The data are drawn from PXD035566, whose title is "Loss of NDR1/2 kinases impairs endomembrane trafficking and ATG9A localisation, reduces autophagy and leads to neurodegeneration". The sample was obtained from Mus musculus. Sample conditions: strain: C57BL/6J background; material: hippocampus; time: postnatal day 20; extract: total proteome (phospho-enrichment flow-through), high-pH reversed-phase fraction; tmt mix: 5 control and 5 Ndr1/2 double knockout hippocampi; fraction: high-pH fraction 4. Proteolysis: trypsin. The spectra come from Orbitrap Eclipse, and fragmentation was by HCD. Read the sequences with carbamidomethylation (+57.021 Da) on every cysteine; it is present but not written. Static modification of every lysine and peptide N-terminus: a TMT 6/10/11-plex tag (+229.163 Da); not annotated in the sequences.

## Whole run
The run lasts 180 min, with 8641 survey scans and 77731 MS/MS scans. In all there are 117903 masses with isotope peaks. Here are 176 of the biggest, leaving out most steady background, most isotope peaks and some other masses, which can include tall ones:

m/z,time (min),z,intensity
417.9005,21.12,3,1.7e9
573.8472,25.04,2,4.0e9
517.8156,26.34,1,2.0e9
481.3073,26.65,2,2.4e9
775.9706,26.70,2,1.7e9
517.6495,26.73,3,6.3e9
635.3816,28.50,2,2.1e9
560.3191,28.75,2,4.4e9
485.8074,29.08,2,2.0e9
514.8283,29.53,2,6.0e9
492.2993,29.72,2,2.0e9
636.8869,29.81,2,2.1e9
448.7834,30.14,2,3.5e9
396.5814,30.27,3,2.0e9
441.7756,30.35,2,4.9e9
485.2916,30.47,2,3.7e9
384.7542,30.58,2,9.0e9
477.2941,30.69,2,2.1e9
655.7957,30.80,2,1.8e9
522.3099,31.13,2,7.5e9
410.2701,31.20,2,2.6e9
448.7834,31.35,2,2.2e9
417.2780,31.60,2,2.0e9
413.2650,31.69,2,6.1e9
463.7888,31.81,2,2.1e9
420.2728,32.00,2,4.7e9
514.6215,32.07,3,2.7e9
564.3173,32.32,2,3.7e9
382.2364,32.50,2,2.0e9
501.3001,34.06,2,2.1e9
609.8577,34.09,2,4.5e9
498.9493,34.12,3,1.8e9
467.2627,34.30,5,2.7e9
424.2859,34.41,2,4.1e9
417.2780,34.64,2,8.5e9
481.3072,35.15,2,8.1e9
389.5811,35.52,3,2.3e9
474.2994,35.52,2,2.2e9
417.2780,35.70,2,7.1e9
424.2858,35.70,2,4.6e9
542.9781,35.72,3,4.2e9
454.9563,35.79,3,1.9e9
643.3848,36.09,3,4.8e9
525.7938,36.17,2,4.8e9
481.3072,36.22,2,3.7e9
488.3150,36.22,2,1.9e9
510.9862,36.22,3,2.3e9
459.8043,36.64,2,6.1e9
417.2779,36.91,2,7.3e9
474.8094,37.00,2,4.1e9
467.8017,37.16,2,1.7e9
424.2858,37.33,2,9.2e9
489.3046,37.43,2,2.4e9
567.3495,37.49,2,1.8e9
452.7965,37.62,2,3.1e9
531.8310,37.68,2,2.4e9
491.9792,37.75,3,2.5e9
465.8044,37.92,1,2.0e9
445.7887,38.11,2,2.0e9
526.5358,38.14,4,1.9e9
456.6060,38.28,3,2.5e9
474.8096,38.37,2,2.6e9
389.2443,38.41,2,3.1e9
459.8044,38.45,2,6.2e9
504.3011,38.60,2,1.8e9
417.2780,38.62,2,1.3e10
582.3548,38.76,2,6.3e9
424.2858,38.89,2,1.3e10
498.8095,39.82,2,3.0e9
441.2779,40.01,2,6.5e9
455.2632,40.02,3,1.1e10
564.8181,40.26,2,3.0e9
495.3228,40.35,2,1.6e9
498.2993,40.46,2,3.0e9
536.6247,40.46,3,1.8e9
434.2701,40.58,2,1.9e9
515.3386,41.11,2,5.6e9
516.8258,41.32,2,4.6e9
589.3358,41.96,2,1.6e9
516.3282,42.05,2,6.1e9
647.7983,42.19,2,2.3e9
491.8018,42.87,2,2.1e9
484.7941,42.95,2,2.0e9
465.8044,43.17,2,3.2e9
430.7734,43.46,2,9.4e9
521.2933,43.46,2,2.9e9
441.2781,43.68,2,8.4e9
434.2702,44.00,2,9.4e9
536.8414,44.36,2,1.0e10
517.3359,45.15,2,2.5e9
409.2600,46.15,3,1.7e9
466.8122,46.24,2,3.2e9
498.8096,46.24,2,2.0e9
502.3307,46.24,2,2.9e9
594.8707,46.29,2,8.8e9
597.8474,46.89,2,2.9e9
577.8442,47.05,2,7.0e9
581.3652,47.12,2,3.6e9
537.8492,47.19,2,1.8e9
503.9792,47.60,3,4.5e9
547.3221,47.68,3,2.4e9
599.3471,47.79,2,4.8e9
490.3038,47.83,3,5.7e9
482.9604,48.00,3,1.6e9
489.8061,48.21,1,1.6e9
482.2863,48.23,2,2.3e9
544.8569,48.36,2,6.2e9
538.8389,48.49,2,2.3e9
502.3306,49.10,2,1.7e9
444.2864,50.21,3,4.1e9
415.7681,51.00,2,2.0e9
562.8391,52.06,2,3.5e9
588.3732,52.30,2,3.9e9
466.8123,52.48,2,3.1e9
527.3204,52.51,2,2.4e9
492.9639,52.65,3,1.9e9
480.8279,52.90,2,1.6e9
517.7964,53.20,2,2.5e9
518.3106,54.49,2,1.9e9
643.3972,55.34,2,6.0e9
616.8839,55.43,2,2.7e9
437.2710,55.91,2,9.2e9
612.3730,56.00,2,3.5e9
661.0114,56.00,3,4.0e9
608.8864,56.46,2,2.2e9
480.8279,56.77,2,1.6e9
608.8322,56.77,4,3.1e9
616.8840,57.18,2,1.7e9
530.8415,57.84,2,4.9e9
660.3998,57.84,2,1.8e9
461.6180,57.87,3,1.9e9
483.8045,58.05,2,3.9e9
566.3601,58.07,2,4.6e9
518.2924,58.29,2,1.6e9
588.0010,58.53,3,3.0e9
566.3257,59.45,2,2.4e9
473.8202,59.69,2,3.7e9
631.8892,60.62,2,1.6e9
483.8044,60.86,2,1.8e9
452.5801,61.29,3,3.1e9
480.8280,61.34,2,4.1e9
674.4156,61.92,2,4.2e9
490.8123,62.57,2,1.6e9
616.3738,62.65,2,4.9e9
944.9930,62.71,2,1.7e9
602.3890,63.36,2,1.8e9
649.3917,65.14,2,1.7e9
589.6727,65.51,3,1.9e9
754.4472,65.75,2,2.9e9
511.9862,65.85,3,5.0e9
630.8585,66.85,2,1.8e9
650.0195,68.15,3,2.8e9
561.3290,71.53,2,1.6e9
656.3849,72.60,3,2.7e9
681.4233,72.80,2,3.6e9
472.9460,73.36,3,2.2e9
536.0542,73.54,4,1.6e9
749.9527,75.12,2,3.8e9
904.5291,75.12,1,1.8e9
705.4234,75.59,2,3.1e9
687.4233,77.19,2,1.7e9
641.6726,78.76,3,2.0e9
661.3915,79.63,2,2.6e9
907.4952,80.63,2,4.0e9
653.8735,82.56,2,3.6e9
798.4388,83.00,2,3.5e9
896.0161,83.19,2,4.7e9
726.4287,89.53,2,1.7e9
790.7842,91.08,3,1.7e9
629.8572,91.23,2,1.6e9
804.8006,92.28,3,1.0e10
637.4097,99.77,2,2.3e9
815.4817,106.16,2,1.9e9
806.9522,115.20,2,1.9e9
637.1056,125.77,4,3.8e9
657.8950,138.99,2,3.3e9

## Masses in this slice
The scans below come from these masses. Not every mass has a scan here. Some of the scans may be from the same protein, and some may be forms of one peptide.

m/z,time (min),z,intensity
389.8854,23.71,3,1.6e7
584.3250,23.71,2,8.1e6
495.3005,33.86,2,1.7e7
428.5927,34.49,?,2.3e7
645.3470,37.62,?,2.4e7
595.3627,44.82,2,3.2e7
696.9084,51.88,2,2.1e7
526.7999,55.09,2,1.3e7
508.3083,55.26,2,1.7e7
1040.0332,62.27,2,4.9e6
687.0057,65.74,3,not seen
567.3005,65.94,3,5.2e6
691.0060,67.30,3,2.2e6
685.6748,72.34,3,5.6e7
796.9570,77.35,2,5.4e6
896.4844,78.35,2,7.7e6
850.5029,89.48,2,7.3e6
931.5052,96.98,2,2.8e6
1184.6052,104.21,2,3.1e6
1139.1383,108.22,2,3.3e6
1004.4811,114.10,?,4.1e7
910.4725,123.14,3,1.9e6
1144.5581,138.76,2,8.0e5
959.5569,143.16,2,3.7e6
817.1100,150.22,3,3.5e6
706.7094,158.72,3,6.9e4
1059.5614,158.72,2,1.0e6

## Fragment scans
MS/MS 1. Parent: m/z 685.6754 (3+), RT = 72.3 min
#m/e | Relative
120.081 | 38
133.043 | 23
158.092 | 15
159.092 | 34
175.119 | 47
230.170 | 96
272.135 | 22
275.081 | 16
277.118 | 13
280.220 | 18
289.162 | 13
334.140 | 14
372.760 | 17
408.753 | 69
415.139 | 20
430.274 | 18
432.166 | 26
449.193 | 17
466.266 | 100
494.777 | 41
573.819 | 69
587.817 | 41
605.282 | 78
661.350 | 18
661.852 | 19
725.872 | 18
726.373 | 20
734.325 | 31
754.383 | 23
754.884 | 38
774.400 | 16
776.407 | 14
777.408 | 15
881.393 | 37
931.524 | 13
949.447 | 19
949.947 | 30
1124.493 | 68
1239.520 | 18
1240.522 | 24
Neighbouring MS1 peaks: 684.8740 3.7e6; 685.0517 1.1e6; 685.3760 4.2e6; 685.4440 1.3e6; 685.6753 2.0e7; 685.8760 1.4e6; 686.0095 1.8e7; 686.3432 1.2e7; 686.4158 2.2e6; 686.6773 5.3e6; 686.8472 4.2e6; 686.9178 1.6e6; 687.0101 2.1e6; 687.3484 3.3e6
Leading candidate: KNDDGWFEGVCNR 99%
From: Abl interactor 1 (Abi1, Q8CBW3)
Fragment assignments: 175.119 is y1, 289.162 is y2, 449.193 is y3, 605.282 is y5, 734.325 is y6, 881.393 is y7, 1124.493 is y9, 1239.520 is y10, 408.753 is b3++, 931.524 is b4, 466.266 is b4++, 494.777 is b5++, 587.817 is b6++, 661.350 is b7++, 725.872 is b8++, 754.383 is b9++, 158.092 is y1-NH3, 272.135 is y2-NH3, 432.166 is y3-NH3, 275.081 is internal CN, 277.118 is internal FE, 334.140 is internal FEG, 120.081 is immonium F, 133.043 is immonium C(cam), 159.092 is immonium W, 230.170 is whole tag, 661.852 is b7++ 13C, 726.373 is b8++ 13C, 754.884 is b9++ 13C, 1240.522 is y10 13C

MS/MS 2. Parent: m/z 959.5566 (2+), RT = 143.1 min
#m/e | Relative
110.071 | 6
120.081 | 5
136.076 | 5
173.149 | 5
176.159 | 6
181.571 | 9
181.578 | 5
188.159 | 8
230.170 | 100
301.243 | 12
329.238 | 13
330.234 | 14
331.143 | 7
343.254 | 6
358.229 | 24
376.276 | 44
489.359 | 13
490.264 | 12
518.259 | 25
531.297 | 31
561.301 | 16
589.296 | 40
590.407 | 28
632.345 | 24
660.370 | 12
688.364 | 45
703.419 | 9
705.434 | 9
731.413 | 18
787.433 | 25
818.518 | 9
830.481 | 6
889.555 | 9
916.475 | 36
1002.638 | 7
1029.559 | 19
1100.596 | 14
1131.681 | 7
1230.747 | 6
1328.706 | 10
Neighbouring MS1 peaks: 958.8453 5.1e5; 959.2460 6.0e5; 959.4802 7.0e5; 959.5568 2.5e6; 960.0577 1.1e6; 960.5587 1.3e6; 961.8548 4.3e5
Leading candidate: QCAVVELALDTIK 99%
From: Protein unc-13 homolog A (Unc13a, Q4KUS2)
Fragment assignments: 376.276 is y1, 489.359 is y2, 590.407 is y3, 705.434 is y4, 818.518 is y5, 889.555 is y6, 1002.638 is y7, 1131.681 is y8, 1230.747 is y9, 358.229 is b1, 518.259 is b2, 589.296 is b3, 688.364 is b4, 787.433 is b5, 916.475 is b6, 1029.559 is b7, 1100.596 is b8, 1328.706 is b10, 330.234 is a1, 490.264 is a2, 561.301 is a3, 660.370 is a4, 331.143 is internal CAV, 230.170 is whole tag

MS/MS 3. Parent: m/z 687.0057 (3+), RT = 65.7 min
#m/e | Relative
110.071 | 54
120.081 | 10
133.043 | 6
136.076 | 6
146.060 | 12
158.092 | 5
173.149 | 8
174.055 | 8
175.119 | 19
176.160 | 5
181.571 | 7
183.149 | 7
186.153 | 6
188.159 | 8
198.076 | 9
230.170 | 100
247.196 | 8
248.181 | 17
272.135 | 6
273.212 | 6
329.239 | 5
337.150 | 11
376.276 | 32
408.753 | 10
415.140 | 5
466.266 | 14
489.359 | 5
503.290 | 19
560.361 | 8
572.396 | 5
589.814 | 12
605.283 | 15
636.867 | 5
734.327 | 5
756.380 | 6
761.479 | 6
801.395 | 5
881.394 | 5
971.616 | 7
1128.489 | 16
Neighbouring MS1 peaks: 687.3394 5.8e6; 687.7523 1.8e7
Against scan 1, this peptide measures about 3.99 Da heavier. Recurring here: that scan's b3++, b4++, y1, y5, y6 and y7. Shifted by that mass, divided by the ion's charge: that scan's b6++ to 589.814, b9++ to 756.380, y9 to 1128.489.
Leading candidate: KNDDGW(kyn)FEGVCNR 90%
From: Abl interactor 1 (Abi1, Q8CBW3)
Fragment assignments: 175.119 is y1, 605.283 is y5, 734.327 is y6, 881.394 is y7, 1128.489 is y9, 408.753 is b3++, 466.266 is b4++, 589.814 is b6++, 756.380 is b9++, 158.092 is y1-NH3, 272.135 is y2-NH3, 120.081 is immonium F, 133.043 is immonium C(cam), 230.170 is whole tag

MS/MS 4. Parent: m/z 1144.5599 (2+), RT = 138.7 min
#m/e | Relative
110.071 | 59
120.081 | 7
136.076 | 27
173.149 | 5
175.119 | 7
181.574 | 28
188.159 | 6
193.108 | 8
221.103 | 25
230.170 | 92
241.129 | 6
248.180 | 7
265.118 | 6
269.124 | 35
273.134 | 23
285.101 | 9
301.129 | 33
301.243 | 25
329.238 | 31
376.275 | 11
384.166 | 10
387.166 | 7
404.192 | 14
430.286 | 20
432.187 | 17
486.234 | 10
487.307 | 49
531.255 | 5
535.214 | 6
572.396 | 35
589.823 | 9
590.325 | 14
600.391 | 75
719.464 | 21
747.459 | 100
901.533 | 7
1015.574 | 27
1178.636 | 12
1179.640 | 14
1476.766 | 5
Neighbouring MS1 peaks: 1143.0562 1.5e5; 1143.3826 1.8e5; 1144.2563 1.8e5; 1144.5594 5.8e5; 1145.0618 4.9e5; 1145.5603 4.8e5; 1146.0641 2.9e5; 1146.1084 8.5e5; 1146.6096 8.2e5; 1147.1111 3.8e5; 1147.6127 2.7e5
Leading candidate: VTGLFPGNYVESIM(ox)HYTD 99%
From: Abl interactor 1 (Abi1, Q8CBW3)
Fragment assignments: 535.214 is y4, 329.238 is b1, 430.286 is b2, 487.307 is b3, 600.391 is b4, 747.459 is b5, 901.533 is b7, 1015.574 is b8, 1178.636 is b9, 1476.766 is b12-NH3, 301.243 is a1, 572.396 is a4, 719.464 is a5, 265.118 is internal YT, 269.124 is internal PGN, 273.134 is internal HY-CO, 285.101 is internal M(ox)H, 301.129 is internal HY, 432.187 is internal PGNY, 531.255 is internal PGNYV, 110.071 is immonium H, 120.081 is immonium F, 136.076 is immonium Y, 230.170 is whole tag, 1179.640 is b9 13C

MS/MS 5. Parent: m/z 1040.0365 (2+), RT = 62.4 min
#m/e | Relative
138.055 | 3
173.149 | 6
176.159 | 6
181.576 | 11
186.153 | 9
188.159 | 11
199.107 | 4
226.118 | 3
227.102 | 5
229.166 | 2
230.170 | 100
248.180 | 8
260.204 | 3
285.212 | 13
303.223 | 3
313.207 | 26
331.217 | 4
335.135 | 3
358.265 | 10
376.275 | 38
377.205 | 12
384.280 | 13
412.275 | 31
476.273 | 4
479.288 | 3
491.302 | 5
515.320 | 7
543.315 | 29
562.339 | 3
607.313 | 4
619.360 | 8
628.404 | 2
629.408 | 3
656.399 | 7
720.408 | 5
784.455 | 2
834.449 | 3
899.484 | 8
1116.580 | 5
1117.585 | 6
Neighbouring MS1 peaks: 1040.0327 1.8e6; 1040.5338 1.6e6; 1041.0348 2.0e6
Leading candidate: M(ox)VMIQDGPQNTGADK 99%
From: Far upstream element-binding protein 1 (Fubp1, Q91WJ8)
Fragment assignments: 376.275 is y1, 491.302 is y2, 562.339 is y3, 619.360 is y4, 834.449 is y6, 1116.580 is y9, 377.205 is b1, 476.273 is b2, 607.313 is b3, 358.265 is y1-H2O, 412.275 is b2-CH4SO, 543.315 is b3-CH4SO, 656.399 is b4-CH4SO, 784.455 is b5-CH4SO, 899.484 is b6-CH4SO, 230.170 is whole tag, 1117.585 is y9 13C

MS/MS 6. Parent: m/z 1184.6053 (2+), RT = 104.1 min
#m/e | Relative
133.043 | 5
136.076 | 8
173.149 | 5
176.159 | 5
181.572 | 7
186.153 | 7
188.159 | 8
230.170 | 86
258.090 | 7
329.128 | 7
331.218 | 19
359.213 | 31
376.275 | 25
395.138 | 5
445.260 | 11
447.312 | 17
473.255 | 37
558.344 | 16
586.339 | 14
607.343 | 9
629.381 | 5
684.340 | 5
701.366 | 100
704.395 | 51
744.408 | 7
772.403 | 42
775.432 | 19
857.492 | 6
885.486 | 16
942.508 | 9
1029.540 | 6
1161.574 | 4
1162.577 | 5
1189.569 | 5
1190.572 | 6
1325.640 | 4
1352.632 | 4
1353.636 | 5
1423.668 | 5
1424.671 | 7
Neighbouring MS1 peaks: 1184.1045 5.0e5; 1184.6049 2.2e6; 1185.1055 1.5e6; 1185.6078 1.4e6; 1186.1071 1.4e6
Leading candidate: ENLDALGSCYAAVAPCAK 99%
From: Potassium voltage-gated channel, subfamily Q, member 2 (Kcnq2, B7ZBW2)
Fragment assignments: 376.275 is y1, 447.312 is y2, 607.343 is y3, 704.395 is y4, 775.432 is y5, 359.213 is b1, 473.255 is b2, 586.339 is b3, 701.366 is b4, 772.403 is b5, 885.486 is b6, 942.508 is b7, 1029.540 is b8, 1189.569 is b9, 1352.632 is b10, 1423.668 is b11, 684.340 is b4-NH3, 331.218 is a1, 445.260 is a2, 558.344 is a3, 744.408 is a5, 857.492 is a6, 1161.574 is a9, 258.090 is internal PC, 329.128 is internal APC, 395.138 is internal CYA, 133.043 is immonium C(cam), 136.076 is immonium Y, 230.170 is whole tag, 1162.577 is a9 13C, 1190.572 is b9 13C, 1353.636 is b10 13C, 1424.671 is b11 13C

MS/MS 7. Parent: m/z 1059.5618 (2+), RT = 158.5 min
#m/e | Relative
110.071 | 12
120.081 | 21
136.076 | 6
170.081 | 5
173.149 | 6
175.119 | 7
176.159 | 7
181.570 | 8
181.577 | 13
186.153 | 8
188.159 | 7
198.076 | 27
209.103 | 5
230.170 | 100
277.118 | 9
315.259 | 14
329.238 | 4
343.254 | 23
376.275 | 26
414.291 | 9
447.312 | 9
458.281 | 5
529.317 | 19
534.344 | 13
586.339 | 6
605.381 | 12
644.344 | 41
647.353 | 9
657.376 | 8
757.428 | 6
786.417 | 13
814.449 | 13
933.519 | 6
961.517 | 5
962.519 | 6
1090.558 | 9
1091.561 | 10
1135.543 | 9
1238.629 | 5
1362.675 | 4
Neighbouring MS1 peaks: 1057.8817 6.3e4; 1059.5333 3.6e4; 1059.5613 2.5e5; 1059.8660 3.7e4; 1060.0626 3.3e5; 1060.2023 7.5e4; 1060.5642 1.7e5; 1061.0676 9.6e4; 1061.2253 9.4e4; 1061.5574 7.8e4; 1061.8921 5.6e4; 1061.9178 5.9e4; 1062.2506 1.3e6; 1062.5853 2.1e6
Leading candidate: LADDLGFEFFEASAK 99%
From: Ras-related protein Rab-3D (Rab3d, P35276)
Fragment assignments: 376.275 is y1, 447.312 is y2, 534.344 is y3, 605.381 is y4, 343.254 is b1, 414.291 is b2, 529.317 is b3, 644.344 is b4, 757.428 is b5, 814.449 is b6, 961.517 is b7, 1090.558 is b8, 315.259 is a1, 933.519 is a7, 277.118 is internal FE, 120.081 is immonium F, 230.170 is whole tag, 962.519 is b7 13C, 1091.561 is b8 13C

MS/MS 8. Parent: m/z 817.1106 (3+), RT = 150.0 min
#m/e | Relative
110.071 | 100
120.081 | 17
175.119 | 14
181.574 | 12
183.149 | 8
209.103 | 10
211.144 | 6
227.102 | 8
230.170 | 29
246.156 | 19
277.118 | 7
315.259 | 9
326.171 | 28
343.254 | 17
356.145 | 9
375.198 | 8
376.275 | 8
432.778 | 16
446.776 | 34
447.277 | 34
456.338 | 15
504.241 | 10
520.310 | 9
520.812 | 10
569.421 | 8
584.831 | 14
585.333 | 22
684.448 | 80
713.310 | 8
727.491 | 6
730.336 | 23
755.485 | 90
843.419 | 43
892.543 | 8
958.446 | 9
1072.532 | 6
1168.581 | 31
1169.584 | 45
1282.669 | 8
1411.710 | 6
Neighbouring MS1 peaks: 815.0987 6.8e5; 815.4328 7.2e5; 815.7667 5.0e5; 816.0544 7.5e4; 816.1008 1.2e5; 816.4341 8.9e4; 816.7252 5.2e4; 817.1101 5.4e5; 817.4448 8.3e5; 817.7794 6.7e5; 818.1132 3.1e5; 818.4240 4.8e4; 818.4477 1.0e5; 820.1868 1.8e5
Leading candidate: ILLDAHFELPLDIPEEEAR 99%
From: Protein unc-13 homolog A (Unc13a, Q4KUS2)
Fragment assignments: 175.119 is y1, 246.156 is y2, 375.198 is y3, 504.241 is y4, 730.336 is y6, 843.419 is y7, 958.446 is y8, 1168.581 is y10, 343.254 is b1, 456.338 is b2, 569.421 is b3, 684.448 is b4, 755.485 is b5, 892.543 is b6, 446.776 is b6++, 520.310 is b7++, 584.831 is b8++, 713.310 is y6-NH3, 315.259 is a1, 727.491 is a5, 183.149 is internal LP-CO, 209.103 is internal AH, 211.144 is internal LP, 227.102 is internal PE, 277.118 is internal FE, 326.171 is internal PLD, 356.145 is internal PEE, 110.071 is immonium H, 120.081 is immonium F, 230.170 is whole tag, 447.277 is b6++ 13C, 520.812 is b7++ 13C, 1169.584 is y10 13C

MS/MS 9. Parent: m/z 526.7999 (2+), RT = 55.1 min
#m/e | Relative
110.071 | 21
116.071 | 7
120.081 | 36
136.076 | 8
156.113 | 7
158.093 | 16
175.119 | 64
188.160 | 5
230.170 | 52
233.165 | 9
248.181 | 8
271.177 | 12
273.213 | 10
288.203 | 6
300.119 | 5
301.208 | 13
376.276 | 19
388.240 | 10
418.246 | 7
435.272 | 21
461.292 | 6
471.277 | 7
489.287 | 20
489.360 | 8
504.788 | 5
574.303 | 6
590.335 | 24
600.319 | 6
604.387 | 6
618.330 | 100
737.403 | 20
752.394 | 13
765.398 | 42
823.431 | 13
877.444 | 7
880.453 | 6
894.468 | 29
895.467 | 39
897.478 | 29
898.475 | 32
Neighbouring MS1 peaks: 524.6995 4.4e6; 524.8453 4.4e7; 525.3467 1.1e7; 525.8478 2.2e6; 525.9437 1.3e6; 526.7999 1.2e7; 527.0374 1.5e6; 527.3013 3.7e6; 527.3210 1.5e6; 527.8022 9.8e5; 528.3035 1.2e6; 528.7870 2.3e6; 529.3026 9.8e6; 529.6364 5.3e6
Leading candidate: ASTEFLR 99%
From: Potassium voltage-gated channel, subfamily Q, member 2 (Kcnq2, B7ZBW2)
Fragment assignments: 175.119 is y1, 288.203 is y2, 435.272 is y3, 752.394 is y6, 301.208 is b1, 388.240 is b2, 489.287 is b3, 618.330 is b4, 765.398 is b5, 158.093 is y1-NH3, 271.177 is y2-NH3, 418.246 is y3-NH3, 471.277 is b3-H2O, 600.319 is b4-H2O, 273.213 is a1, 461.292 is a3, 590.335 is a4, 737.403 is a5, 120.081 is immonium F, 230.170 is whole tag

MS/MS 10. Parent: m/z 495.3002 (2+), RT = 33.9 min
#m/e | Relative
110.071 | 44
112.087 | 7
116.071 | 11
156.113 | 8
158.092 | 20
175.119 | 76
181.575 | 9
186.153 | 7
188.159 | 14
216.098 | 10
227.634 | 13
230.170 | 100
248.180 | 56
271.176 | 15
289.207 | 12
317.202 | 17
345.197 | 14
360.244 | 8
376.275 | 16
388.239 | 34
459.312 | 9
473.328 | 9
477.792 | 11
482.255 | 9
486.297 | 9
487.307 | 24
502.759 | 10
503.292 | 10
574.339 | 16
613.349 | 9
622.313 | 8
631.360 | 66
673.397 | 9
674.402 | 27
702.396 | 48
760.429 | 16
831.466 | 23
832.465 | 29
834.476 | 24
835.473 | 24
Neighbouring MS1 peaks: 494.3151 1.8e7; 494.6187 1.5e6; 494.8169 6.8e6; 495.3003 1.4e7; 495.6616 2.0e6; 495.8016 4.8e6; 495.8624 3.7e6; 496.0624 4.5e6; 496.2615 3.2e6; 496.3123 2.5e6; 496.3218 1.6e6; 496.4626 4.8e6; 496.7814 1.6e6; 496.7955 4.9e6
Leading candidate: SAVSGAIR 99%
From: Protein unc-13 homolog A (Unc13a, Q4KUS2) (or a close relative)
Fragment assignments: 175.119 is y1, 503.292 is y5, 673.397 is y7, 317.202 is b1, 388.239 is b2, 487.307 is b3, 574.339 is b4, 631.360 is b5, 702.396 is b6, 158.092 is y1-NH3, 271.176 is y2-NH3, 613.349 is b5-H2O, 289.207 is a1, 360.244 is a2, 459.312 is a3, 674.402 is a6, 486.297 is precursor-H2O++, 216.098 is internal SGA, 112.087 is immonium R-NH3, 230.170 is whole tag

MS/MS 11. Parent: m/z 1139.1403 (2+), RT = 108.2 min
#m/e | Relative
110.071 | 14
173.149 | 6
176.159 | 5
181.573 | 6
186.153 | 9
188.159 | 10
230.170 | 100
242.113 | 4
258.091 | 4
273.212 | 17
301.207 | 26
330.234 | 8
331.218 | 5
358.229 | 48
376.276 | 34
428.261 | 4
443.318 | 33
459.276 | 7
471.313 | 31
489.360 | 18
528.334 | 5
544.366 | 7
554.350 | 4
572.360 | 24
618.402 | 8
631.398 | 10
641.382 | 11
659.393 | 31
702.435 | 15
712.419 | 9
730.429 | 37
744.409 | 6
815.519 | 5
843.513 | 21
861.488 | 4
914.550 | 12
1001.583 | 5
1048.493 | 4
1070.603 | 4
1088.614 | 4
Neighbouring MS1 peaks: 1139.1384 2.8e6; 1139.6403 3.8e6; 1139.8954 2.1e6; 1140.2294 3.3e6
Leading candidate: AGITSALASSTLNNEELK 99%
From: Protein unc-13 homolog A (Unc13a, Q4KUS2)
Fragment assignments: 376.276 is y1, 489.360 is y2, 618.402 is y3, 861.488 is y5, 301.207 is b1, 358.229 is b2, 471.313 is b3, 572.360 is b4, 659.393 is b5, 730.429 is b6, 843.513 is b7, 914.550 is b8, 1001.583 is b9, 1088.614 is b10, 554.350 is b4-H2O, 641.382 is b5-H2O, 712.419 is b6-H2O, 1070.603 is b10-H2O, 273.212 is a1, 330.234 is a2, 443.318 is a3, 544.366 is a4, 631.398 is a5, 702.435 is a6, 815.519 is a7, 230.170 is whole tag

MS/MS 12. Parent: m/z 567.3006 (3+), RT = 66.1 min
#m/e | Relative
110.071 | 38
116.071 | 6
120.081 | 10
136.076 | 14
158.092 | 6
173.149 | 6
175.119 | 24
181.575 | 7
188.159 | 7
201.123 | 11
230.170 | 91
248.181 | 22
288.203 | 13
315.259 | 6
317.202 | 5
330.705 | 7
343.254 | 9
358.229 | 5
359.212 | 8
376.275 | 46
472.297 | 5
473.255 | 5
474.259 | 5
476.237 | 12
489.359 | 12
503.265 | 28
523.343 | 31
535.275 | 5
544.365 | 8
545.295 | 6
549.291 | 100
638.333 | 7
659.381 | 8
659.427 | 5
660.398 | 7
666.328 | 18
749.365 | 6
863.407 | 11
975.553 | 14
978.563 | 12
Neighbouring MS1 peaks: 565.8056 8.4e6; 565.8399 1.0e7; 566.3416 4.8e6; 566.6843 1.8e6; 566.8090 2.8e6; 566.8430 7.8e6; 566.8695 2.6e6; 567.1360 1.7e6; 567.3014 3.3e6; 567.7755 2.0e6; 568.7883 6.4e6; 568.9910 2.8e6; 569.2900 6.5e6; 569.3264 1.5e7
Leading candidate: SADYM(ox)NLHFK 99%
From: Protein unc-13 homolog A (Unc13a, Q4KUS2) (or a close relative)
Fragment assignments: 376.275 is y1, 523.343 is y2, 660.398 is y3, 330.705 is y3++, 317.202 is b1, 503.265 is b3, 666.328 is b4, 749.365 is b5-CH4SO, 863.407 is b6-CH4SO, 638.333 is a4, 110.071 is immonium H, 120.081 is immonium F, 136.076 is immonium Y, 230.170 is whole tag

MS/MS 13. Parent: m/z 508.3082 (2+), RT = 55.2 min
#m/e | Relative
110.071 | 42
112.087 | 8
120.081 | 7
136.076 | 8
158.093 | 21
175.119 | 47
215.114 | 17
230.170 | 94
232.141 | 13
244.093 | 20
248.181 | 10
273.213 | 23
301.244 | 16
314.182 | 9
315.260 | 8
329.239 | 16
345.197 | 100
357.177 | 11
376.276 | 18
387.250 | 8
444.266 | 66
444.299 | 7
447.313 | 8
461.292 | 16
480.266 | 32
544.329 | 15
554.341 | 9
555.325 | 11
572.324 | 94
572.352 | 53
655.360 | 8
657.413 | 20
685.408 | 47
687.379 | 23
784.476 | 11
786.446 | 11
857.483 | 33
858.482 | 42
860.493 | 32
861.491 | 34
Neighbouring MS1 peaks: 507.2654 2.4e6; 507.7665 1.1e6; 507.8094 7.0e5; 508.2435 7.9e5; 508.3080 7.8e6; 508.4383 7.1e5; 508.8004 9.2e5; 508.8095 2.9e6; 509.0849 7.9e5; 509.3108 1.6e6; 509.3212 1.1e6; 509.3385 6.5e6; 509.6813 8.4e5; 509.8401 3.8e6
Leading candidate: VDQIVGR 99%
From: Potassium voltage-gated channel, subfamily Q, member 2 (Kcnq2, B7ZBW2)
Fragment assignments: 175.119 is y1, 232.141 is y2, 572.352 is y5, 687.379 is y6, 329.239 is b1, 444.266 is b2, 572.324 is b3, 685.408 is b4, 784.476 is b5, 158.093 is y1-NH3, 215.114 is y2-NH3, 314.182 is y3-NH3, 555.325 is y5-NH3, 301.244 is a1, 544.329 is a3, 657.413 is a4, 244.093 is internal DQ, 357.177 is internal DQI, 112.087 is immonium R-NH3, 230.170 is whole tag

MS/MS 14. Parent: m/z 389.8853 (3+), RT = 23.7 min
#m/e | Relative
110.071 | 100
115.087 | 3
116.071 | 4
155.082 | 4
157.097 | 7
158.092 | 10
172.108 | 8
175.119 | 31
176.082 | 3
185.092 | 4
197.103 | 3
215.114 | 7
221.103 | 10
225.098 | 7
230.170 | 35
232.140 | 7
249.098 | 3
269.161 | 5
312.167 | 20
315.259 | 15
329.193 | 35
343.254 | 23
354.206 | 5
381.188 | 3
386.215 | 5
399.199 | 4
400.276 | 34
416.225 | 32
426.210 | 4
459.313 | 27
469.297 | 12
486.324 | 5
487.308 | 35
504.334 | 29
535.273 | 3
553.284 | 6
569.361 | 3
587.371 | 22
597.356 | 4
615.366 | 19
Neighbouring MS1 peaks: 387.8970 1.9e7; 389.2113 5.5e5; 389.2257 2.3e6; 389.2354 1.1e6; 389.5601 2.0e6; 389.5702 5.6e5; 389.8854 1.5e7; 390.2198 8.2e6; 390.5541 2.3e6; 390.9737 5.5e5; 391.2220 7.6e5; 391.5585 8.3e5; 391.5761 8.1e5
Leading candidate: LGSQHSPGR 99%
From: Abl interactor 1 (Abi1, Q8CBW3)
Fragment assignments: 175.119 is y1, 232.140 is y2, 329.193 is y3, 416.225 is y4, 553.284 is y5, 343.254 is b1, 400.276 is b2, 487.308 is b3, 615.366 is b4, 158.092 is y1-NH3, 215.114 is y2-NH3, 312.167 is y3-NH3, 399.199 is y4-NH3, 535.273 is y5-H2O, 469.297 is b3-H2O, 597.356 is b4-H2O, 315.259 is a1, 459.313 is a3, 587.371 is a4, 155.082 is internal PG, 157.097 is internal SP-CO, 185.092 is internal SP, 197.103 is internal HS-CO, 225.098 is internal HS, 110.071 is immonium H, 230.170 is whole tag

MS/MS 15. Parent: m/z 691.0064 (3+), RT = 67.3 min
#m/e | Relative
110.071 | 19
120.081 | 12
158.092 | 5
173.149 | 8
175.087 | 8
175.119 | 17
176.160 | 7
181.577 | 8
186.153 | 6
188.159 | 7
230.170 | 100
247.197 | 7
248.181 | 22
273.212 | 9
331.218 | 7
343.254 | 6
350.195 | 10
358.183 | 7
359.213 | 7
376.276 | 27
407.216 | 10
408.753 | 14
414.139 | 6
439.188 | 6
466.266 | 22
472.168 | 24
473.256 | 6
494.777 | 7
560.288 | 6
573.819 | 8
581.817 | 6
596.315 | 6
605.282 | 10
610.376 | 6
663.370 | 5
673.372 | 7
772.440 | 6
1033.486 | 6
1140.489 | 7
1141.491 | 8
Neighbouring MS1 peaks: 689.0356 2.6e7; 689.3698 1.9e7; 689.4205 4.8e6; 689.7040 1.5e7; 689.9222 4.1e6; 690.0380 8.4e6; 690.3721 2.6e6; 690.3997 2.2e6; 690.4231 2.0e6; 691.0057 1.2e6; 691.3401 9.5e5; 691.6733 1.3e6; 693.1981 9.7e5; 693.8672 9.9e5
Leading candidate: KNDDGW(ox)FEGVCNR 40%
From: Abl interactor 1 (Abi1, Q8CBW3), if the peptide is right
Fragment assignments: 175.119 is y1, 605.282 is y5, 1140.489 is y9, 408.753 is b3++, 466.266 is b4++, 494.777 is b5++, 158.092 is y1-NH3, 120.081 is immonium F, 230.170 is whole tag, 1141.491 is y9 13C

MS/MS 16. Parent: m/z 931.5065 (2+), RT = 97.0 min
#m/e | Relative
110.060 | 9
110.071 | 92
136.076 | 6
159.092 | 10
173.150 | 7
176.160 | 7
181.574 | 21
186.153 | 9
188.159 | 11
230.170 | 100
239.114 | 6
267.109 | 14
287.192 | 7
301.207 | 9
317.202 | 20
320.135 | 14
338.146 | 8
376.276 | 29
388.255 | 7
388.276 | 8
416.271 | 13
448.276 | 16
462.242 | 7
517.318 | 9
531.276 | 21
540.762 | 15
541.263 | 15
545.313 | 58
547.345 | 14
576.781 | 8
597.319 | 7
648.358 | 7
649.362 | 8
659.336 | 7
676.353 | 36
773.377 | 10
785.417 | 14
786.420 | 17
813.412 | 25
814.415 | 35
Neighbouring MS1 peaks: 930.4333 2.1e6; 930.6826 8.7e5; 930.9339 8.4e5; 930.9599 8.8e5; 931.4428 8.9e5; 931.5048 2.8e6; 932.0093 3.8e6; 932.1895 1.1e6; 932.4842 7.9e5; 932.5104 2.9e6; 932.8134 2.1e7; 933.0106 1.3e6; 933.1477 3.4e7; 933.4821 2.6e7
Leading candidate: WDQNPLTSESVK 90%
From: Phosphopentomutase (Pgm2, Q7TSV4)
Fragment assignments: 376.276 is y1, 531.276 is b2, 659.336 is b3, 773.377 is b4, 388.255 is a1, 159.092 is immonium W, 230.170 is whole tag

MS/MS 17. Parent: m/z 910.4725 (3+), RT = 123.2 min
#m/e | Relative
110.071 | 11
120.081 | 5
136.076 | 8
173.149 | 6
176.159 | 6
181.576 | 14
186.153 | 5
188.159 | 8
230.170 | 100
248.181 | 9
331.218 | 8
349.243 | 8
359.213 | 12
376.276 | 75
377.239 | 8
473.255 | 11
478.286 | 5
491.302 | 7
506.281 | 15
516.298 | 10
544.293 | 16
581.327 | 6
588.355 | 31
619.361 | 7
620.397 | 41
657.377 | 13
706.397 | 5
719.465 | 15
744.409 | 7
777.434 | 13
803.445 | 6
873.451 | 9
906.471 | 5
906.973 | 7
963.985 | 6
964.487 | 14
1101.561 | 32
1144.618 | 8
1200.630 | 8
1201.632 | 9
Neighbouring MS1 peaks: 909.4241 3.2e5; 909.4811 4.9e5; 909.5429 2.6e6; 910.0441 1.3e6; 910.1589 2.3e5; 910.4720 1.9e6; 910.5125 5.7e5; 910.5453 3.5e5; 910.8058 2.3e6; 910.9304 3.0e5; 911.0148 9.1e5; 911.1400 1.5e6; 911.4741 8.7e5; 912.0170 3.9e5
Leading candidate: FEISAIRDLTTGYDDSQPDK 99%
From: Phosphopentomutase (Pgm2, Q7TSV4)
Fragment assignments: 376.276 is y1, 491.302 is y2, 588.355 is y3, 803.445 is y5, 377.239 is b1, 506.281 is b2, 619.361 is b3, 706.397 is b4, 777.434 is b5, 581.327 is b8++, 906.471 is b14++, 963.985 is b15++, 1144.618 is b8-NH3, 349.243 is a1, 478.286 is a2, 120.081 is immonium F, 136.076 is immonium Y, 230.170 is whole tag, 906.973 is b14++ 13C
Probable co-eluting peptide: ENALSELDVPFK, charge 2, m/z 910.51; its peaks: 473.255 is b2, 544.293 is b3, 620.397 is y3, 657.377 is b4, 719.465 is y4, 744.409 is b5, 873.451 is b6, 1101.561 is b8, 1200.630 is b9

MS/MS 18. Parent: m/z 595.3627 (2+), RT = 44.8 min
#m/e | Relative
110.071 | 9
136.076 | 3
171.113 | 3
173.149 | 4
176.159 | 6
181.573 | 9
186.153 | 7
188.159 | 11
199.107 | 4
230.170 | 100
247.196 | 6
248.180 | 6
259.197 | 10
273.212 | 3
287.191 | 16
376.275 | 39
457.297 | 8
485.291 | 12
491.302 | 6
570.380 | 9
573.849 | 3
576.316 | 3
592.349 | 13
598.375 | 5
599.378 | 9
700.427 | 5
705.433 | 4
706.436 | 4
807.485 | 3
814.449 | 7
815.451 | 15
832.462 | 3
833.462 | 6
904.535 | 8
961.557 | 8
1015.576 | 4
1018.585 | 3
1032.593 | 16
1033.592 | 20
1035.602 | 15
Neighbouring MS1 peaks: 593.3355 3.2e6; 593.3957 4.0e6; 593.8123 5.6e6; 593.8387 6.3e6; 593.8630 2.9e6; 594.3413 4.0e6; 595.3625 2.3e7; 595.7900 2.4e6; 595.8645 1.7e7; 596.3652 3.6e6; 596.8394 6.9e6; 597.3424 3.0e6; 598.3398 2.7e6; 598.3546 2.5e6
Leading candidate: GPTITDK 99%
From: Potassium voltage-gated channel, subfamily Q, member 2 (Kcnq2, B7ZBW2)
Fragment assignments: 376.275 is y1, 491.302 is y2, 592.349 is y3, 705.433 is y4, 287.191 is b1, 485.291 is b3, 598.375 is b4, 814.449 is b6, 259.197 is a1, 457.297 is a3, 570.380 is a4, 230.170 is whole tag

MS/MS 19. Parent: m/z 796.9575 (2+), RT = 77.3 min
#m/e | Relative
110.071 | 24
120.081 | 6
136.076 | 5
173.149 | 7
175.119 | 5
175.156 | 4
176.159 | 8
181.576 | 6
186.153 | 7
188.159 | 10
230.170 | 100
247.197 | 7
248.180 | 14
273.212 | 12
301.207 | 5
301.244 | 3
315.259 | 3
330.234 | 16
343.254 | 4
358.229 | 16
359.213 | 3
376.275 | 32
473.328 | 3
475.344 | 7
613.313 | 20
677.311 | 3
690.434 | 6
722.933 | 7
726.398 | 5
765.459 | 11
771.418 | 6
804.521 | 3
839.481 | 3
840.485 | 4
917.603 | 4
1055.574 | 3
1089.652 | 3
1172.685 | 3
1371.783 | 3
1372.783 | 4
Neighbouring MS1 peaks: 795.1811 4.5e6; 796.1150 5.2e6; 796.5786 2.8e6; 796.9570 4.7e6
Leading candidate: QM(ox)GDILSQVK 99%
From: Protein unc-13 homolog A (Unc13a, Q4KUS2)
Fragment assignments: 376.275 is y1, 475.344 is y2, 690.434 is y4, 358.229 is b1, 677.311 is b4, 613.313 is b4-CH4SO, 726.398 is b5-CH4SO, 839.481 is b6-CH4SO, 330.234 is a1, 230.170 is whole tag

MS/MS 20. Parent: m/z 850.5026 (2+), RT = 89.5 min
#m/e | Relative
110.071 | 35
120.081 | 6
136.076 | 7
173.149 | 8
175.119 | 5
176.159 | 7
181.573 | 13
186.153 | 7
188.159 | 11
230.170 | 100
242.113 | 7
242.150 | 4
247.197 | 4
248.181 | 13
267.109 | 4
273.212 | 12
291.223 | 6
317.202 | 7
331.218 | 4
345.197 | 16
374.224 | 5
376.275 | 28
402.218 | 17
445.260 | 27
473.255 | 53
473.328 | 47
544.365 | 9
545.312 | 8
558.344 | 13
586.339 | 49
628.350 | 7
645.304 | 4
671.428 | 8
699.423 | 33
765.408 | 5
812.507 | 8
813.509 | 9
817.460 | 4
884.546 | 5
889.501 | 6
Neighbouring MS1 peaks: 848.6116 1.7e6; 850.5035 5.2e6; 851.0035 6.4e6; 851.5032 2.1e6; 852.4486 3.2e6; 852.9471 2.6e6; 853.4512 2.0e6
Leading candidate: DGALLIAGSEAPK 99%
From: Potassium voltage-gated channel, subfamily Q, member 2 (Kcnq2, B7ZBW2)
Fragment assignments: 376.275 is y1, 473.328 is y2, 544.365 is y3, 817.460 is y6, 345.197 is b1, 402.218 is b2, 473.255 is b3, 586.339 is b4, 699.423 is b5, 812.507 is b6, 317.202 is a1, 374.224 is a2, 445.260 is a3, 558.344 is a4, 671.428 is a5, 242.150 is internal GAL, 230.170 is whole tag

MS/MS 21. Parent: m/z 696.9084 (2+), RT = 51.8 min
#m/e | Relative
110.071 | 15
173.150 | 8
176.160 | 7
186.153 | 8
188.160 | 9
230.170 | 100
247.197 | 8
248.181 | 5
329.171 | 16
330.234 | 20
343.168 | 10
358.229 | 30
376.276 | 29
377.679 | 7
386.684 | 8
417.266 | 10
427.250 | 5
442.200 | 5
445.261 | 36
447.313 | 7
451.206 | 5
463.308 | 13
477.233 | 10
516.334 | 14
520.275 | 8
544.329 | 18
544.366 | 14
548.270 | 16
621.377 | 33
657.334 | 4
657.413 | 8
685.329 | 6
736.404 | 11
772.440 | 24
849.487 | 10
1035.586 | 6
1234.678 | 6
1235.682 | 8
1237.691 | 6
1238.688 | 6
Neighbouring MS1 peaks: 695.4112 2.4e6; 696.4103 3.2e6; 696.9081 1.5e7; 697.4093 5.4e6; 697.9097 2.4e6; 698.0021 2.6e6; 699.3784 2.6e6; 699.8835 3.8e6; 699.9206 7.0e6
Leading candidate: QSVLDGTSK 99%
From: Protein unc-13 homolog A (Unc13a, Q4KUS2) (or a close relative)
Fragment assignments: 376.276 is y1, 463.308 is y2, 621.377 is y4, 736.404 is y5, 849.487 is y6, 1035.586 is y8, 358.229 is b1, 445.261 is b2, 544.329 is b3, 657.413 is b4, 772.440 is b5, 427.250 is b2-H2O, 330.234 is a1, 417.266 is a2, 516.334 is a3, 230.170 is whole tag

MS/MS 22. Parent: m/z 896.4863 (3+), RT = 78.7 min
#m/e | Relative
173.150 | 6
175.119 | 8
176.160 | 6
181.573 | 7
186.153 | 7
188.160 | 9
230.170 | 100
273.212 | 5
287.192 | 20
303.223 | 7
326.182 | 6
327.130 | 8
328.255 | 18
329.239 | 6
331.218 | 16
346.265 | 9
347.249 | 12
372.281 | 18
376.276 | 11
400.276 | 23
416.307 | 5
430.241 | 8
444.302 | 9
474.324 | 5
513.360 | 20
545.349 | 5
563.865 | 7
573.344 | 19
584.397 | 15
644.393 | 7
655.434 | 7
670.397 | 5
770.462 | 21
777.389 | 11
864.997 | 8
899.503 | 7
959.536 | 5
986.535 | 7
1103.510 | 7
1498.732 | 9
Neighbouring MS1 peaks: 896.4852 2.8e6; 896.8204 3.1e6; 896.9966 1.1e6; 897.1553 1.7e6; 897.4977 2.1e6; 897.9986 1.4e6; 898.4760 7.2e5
Leading candidate: TLEPVKPPTVPNDYM(ox)TSPAR 90%
From: Abl interactor 1 (Abi1, Q8CBW3)
Fragment assignments: 175.119 is y1, 430.241 is y4, 331.218 is b1, 444.302 is b2, 573.344 is b3, 670.397 is b4, 563.865 is b6++, 326.182 is y3-NH3, 777.389 is y7-CH4SO, 1103.510 is y10-CH4SO, 303.223 is a1, 416.307 is a2, 545.349 is a3, 230.170 is whole tag

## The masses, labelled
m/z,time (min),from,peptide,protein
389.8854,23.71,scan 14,LGSQHSPGR,Abi1
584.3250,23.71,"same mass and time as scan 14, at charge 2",LGSQHSPGR,Abi1
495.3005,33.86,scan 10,SAVSGAIR,Unc13a (or a close relative)
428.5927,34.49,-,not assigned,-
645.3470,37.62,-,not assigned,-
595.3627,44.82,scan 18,GPTITDK,Kcnq2
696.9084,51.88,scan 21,QSVLDGTSK,Unc13a (or a close relative)
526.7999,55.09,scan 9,ASTEFLR,Kcnq2
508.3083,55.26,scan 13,VDQIVGR,Kcnq2
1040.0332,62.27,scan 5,M(ox)VMIQDGPQNTGADK,Fubp1
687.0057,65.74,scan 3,KNDDGW(kyn)FEGVCNR,Abi1
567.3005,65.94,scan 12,SADYM(ox)NLHFK,Unc13a (or a close relative)
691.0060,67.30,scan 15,KNDDGW(ox)FEGVCNR (only a guess),"Abi1, if the peptide is right"
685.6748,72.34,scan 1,KNDDGWFEGVCNR,Abi1
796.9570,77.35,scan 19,QM(ox)GDILSQVK,Unc13a
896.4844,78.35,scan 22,TLEPVKPPTVPNDYM(ox)TSPAR,Abi1
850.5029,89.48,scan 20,DGALLIAGSEAPK,Kcnq2
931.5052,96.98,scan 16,WDQNPLTSESVK,Pgm2
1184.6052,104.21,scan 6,ENLDALGSCYAAVAPCAK,Kcnq2
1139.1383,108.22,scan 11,AGITSALASSTLNNEELK,Unc13a
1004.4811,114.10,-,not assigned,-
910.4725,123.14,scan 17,FEISAIRDLTTGYDDSQPDK,Pgm2
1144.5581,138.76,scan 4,VTGLFPGNYVESIM(ox)HYTD,Abi1
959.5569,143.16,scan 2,QCAVVELALDTIK,Unc13a
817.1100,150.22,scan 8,ILLDAHFELPLDIPEEEAR,Unc13a
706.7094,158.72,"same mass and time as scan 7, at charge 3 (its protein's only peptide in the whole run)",LADDLGFEFFEASAK,Rab3d (rests on one peptide)
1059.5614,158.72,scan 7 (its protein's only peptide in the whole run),LADDLGFEFFEASAK,Rab3d (rests on one peptide)

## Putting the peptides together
- Scans 1, 3, 4, 14 and 22: 4 peptides of Abl interactor 1 (Abi1, Q8CBW3). These scans cover residues 200-228 and 451-481 of its 481 residues. Scan 15 may belong here too.
- Scans 2, 8, 10, 11, 12, 19 and 21: 7 peptides of Protein unc-13 homolog A (Unc13a, Q4KUS2). These scans cover residues 121-139, 525-542, 674-682, 801-808, 1119-1128, 1327-1336 and 1467-1479 of its 1712 residues. 3 of the peptides could also come from a close relative.
- Scans 6, 9, 13, 18 and 20: 5 peptides of Potassium voltage-gated channel, subfamily Q, member 2 (Kcnq2, B7ZBW2). These scans cover residues 37-49, 559-572, 728-734 and 779-796 of its 839 residues.
- Scans 16 and 17: 2 peptides of Phosphopentomutase (Pgm2, Q7TSV4). These scans cover residues 33-44 and 521-540 of its 620 residues.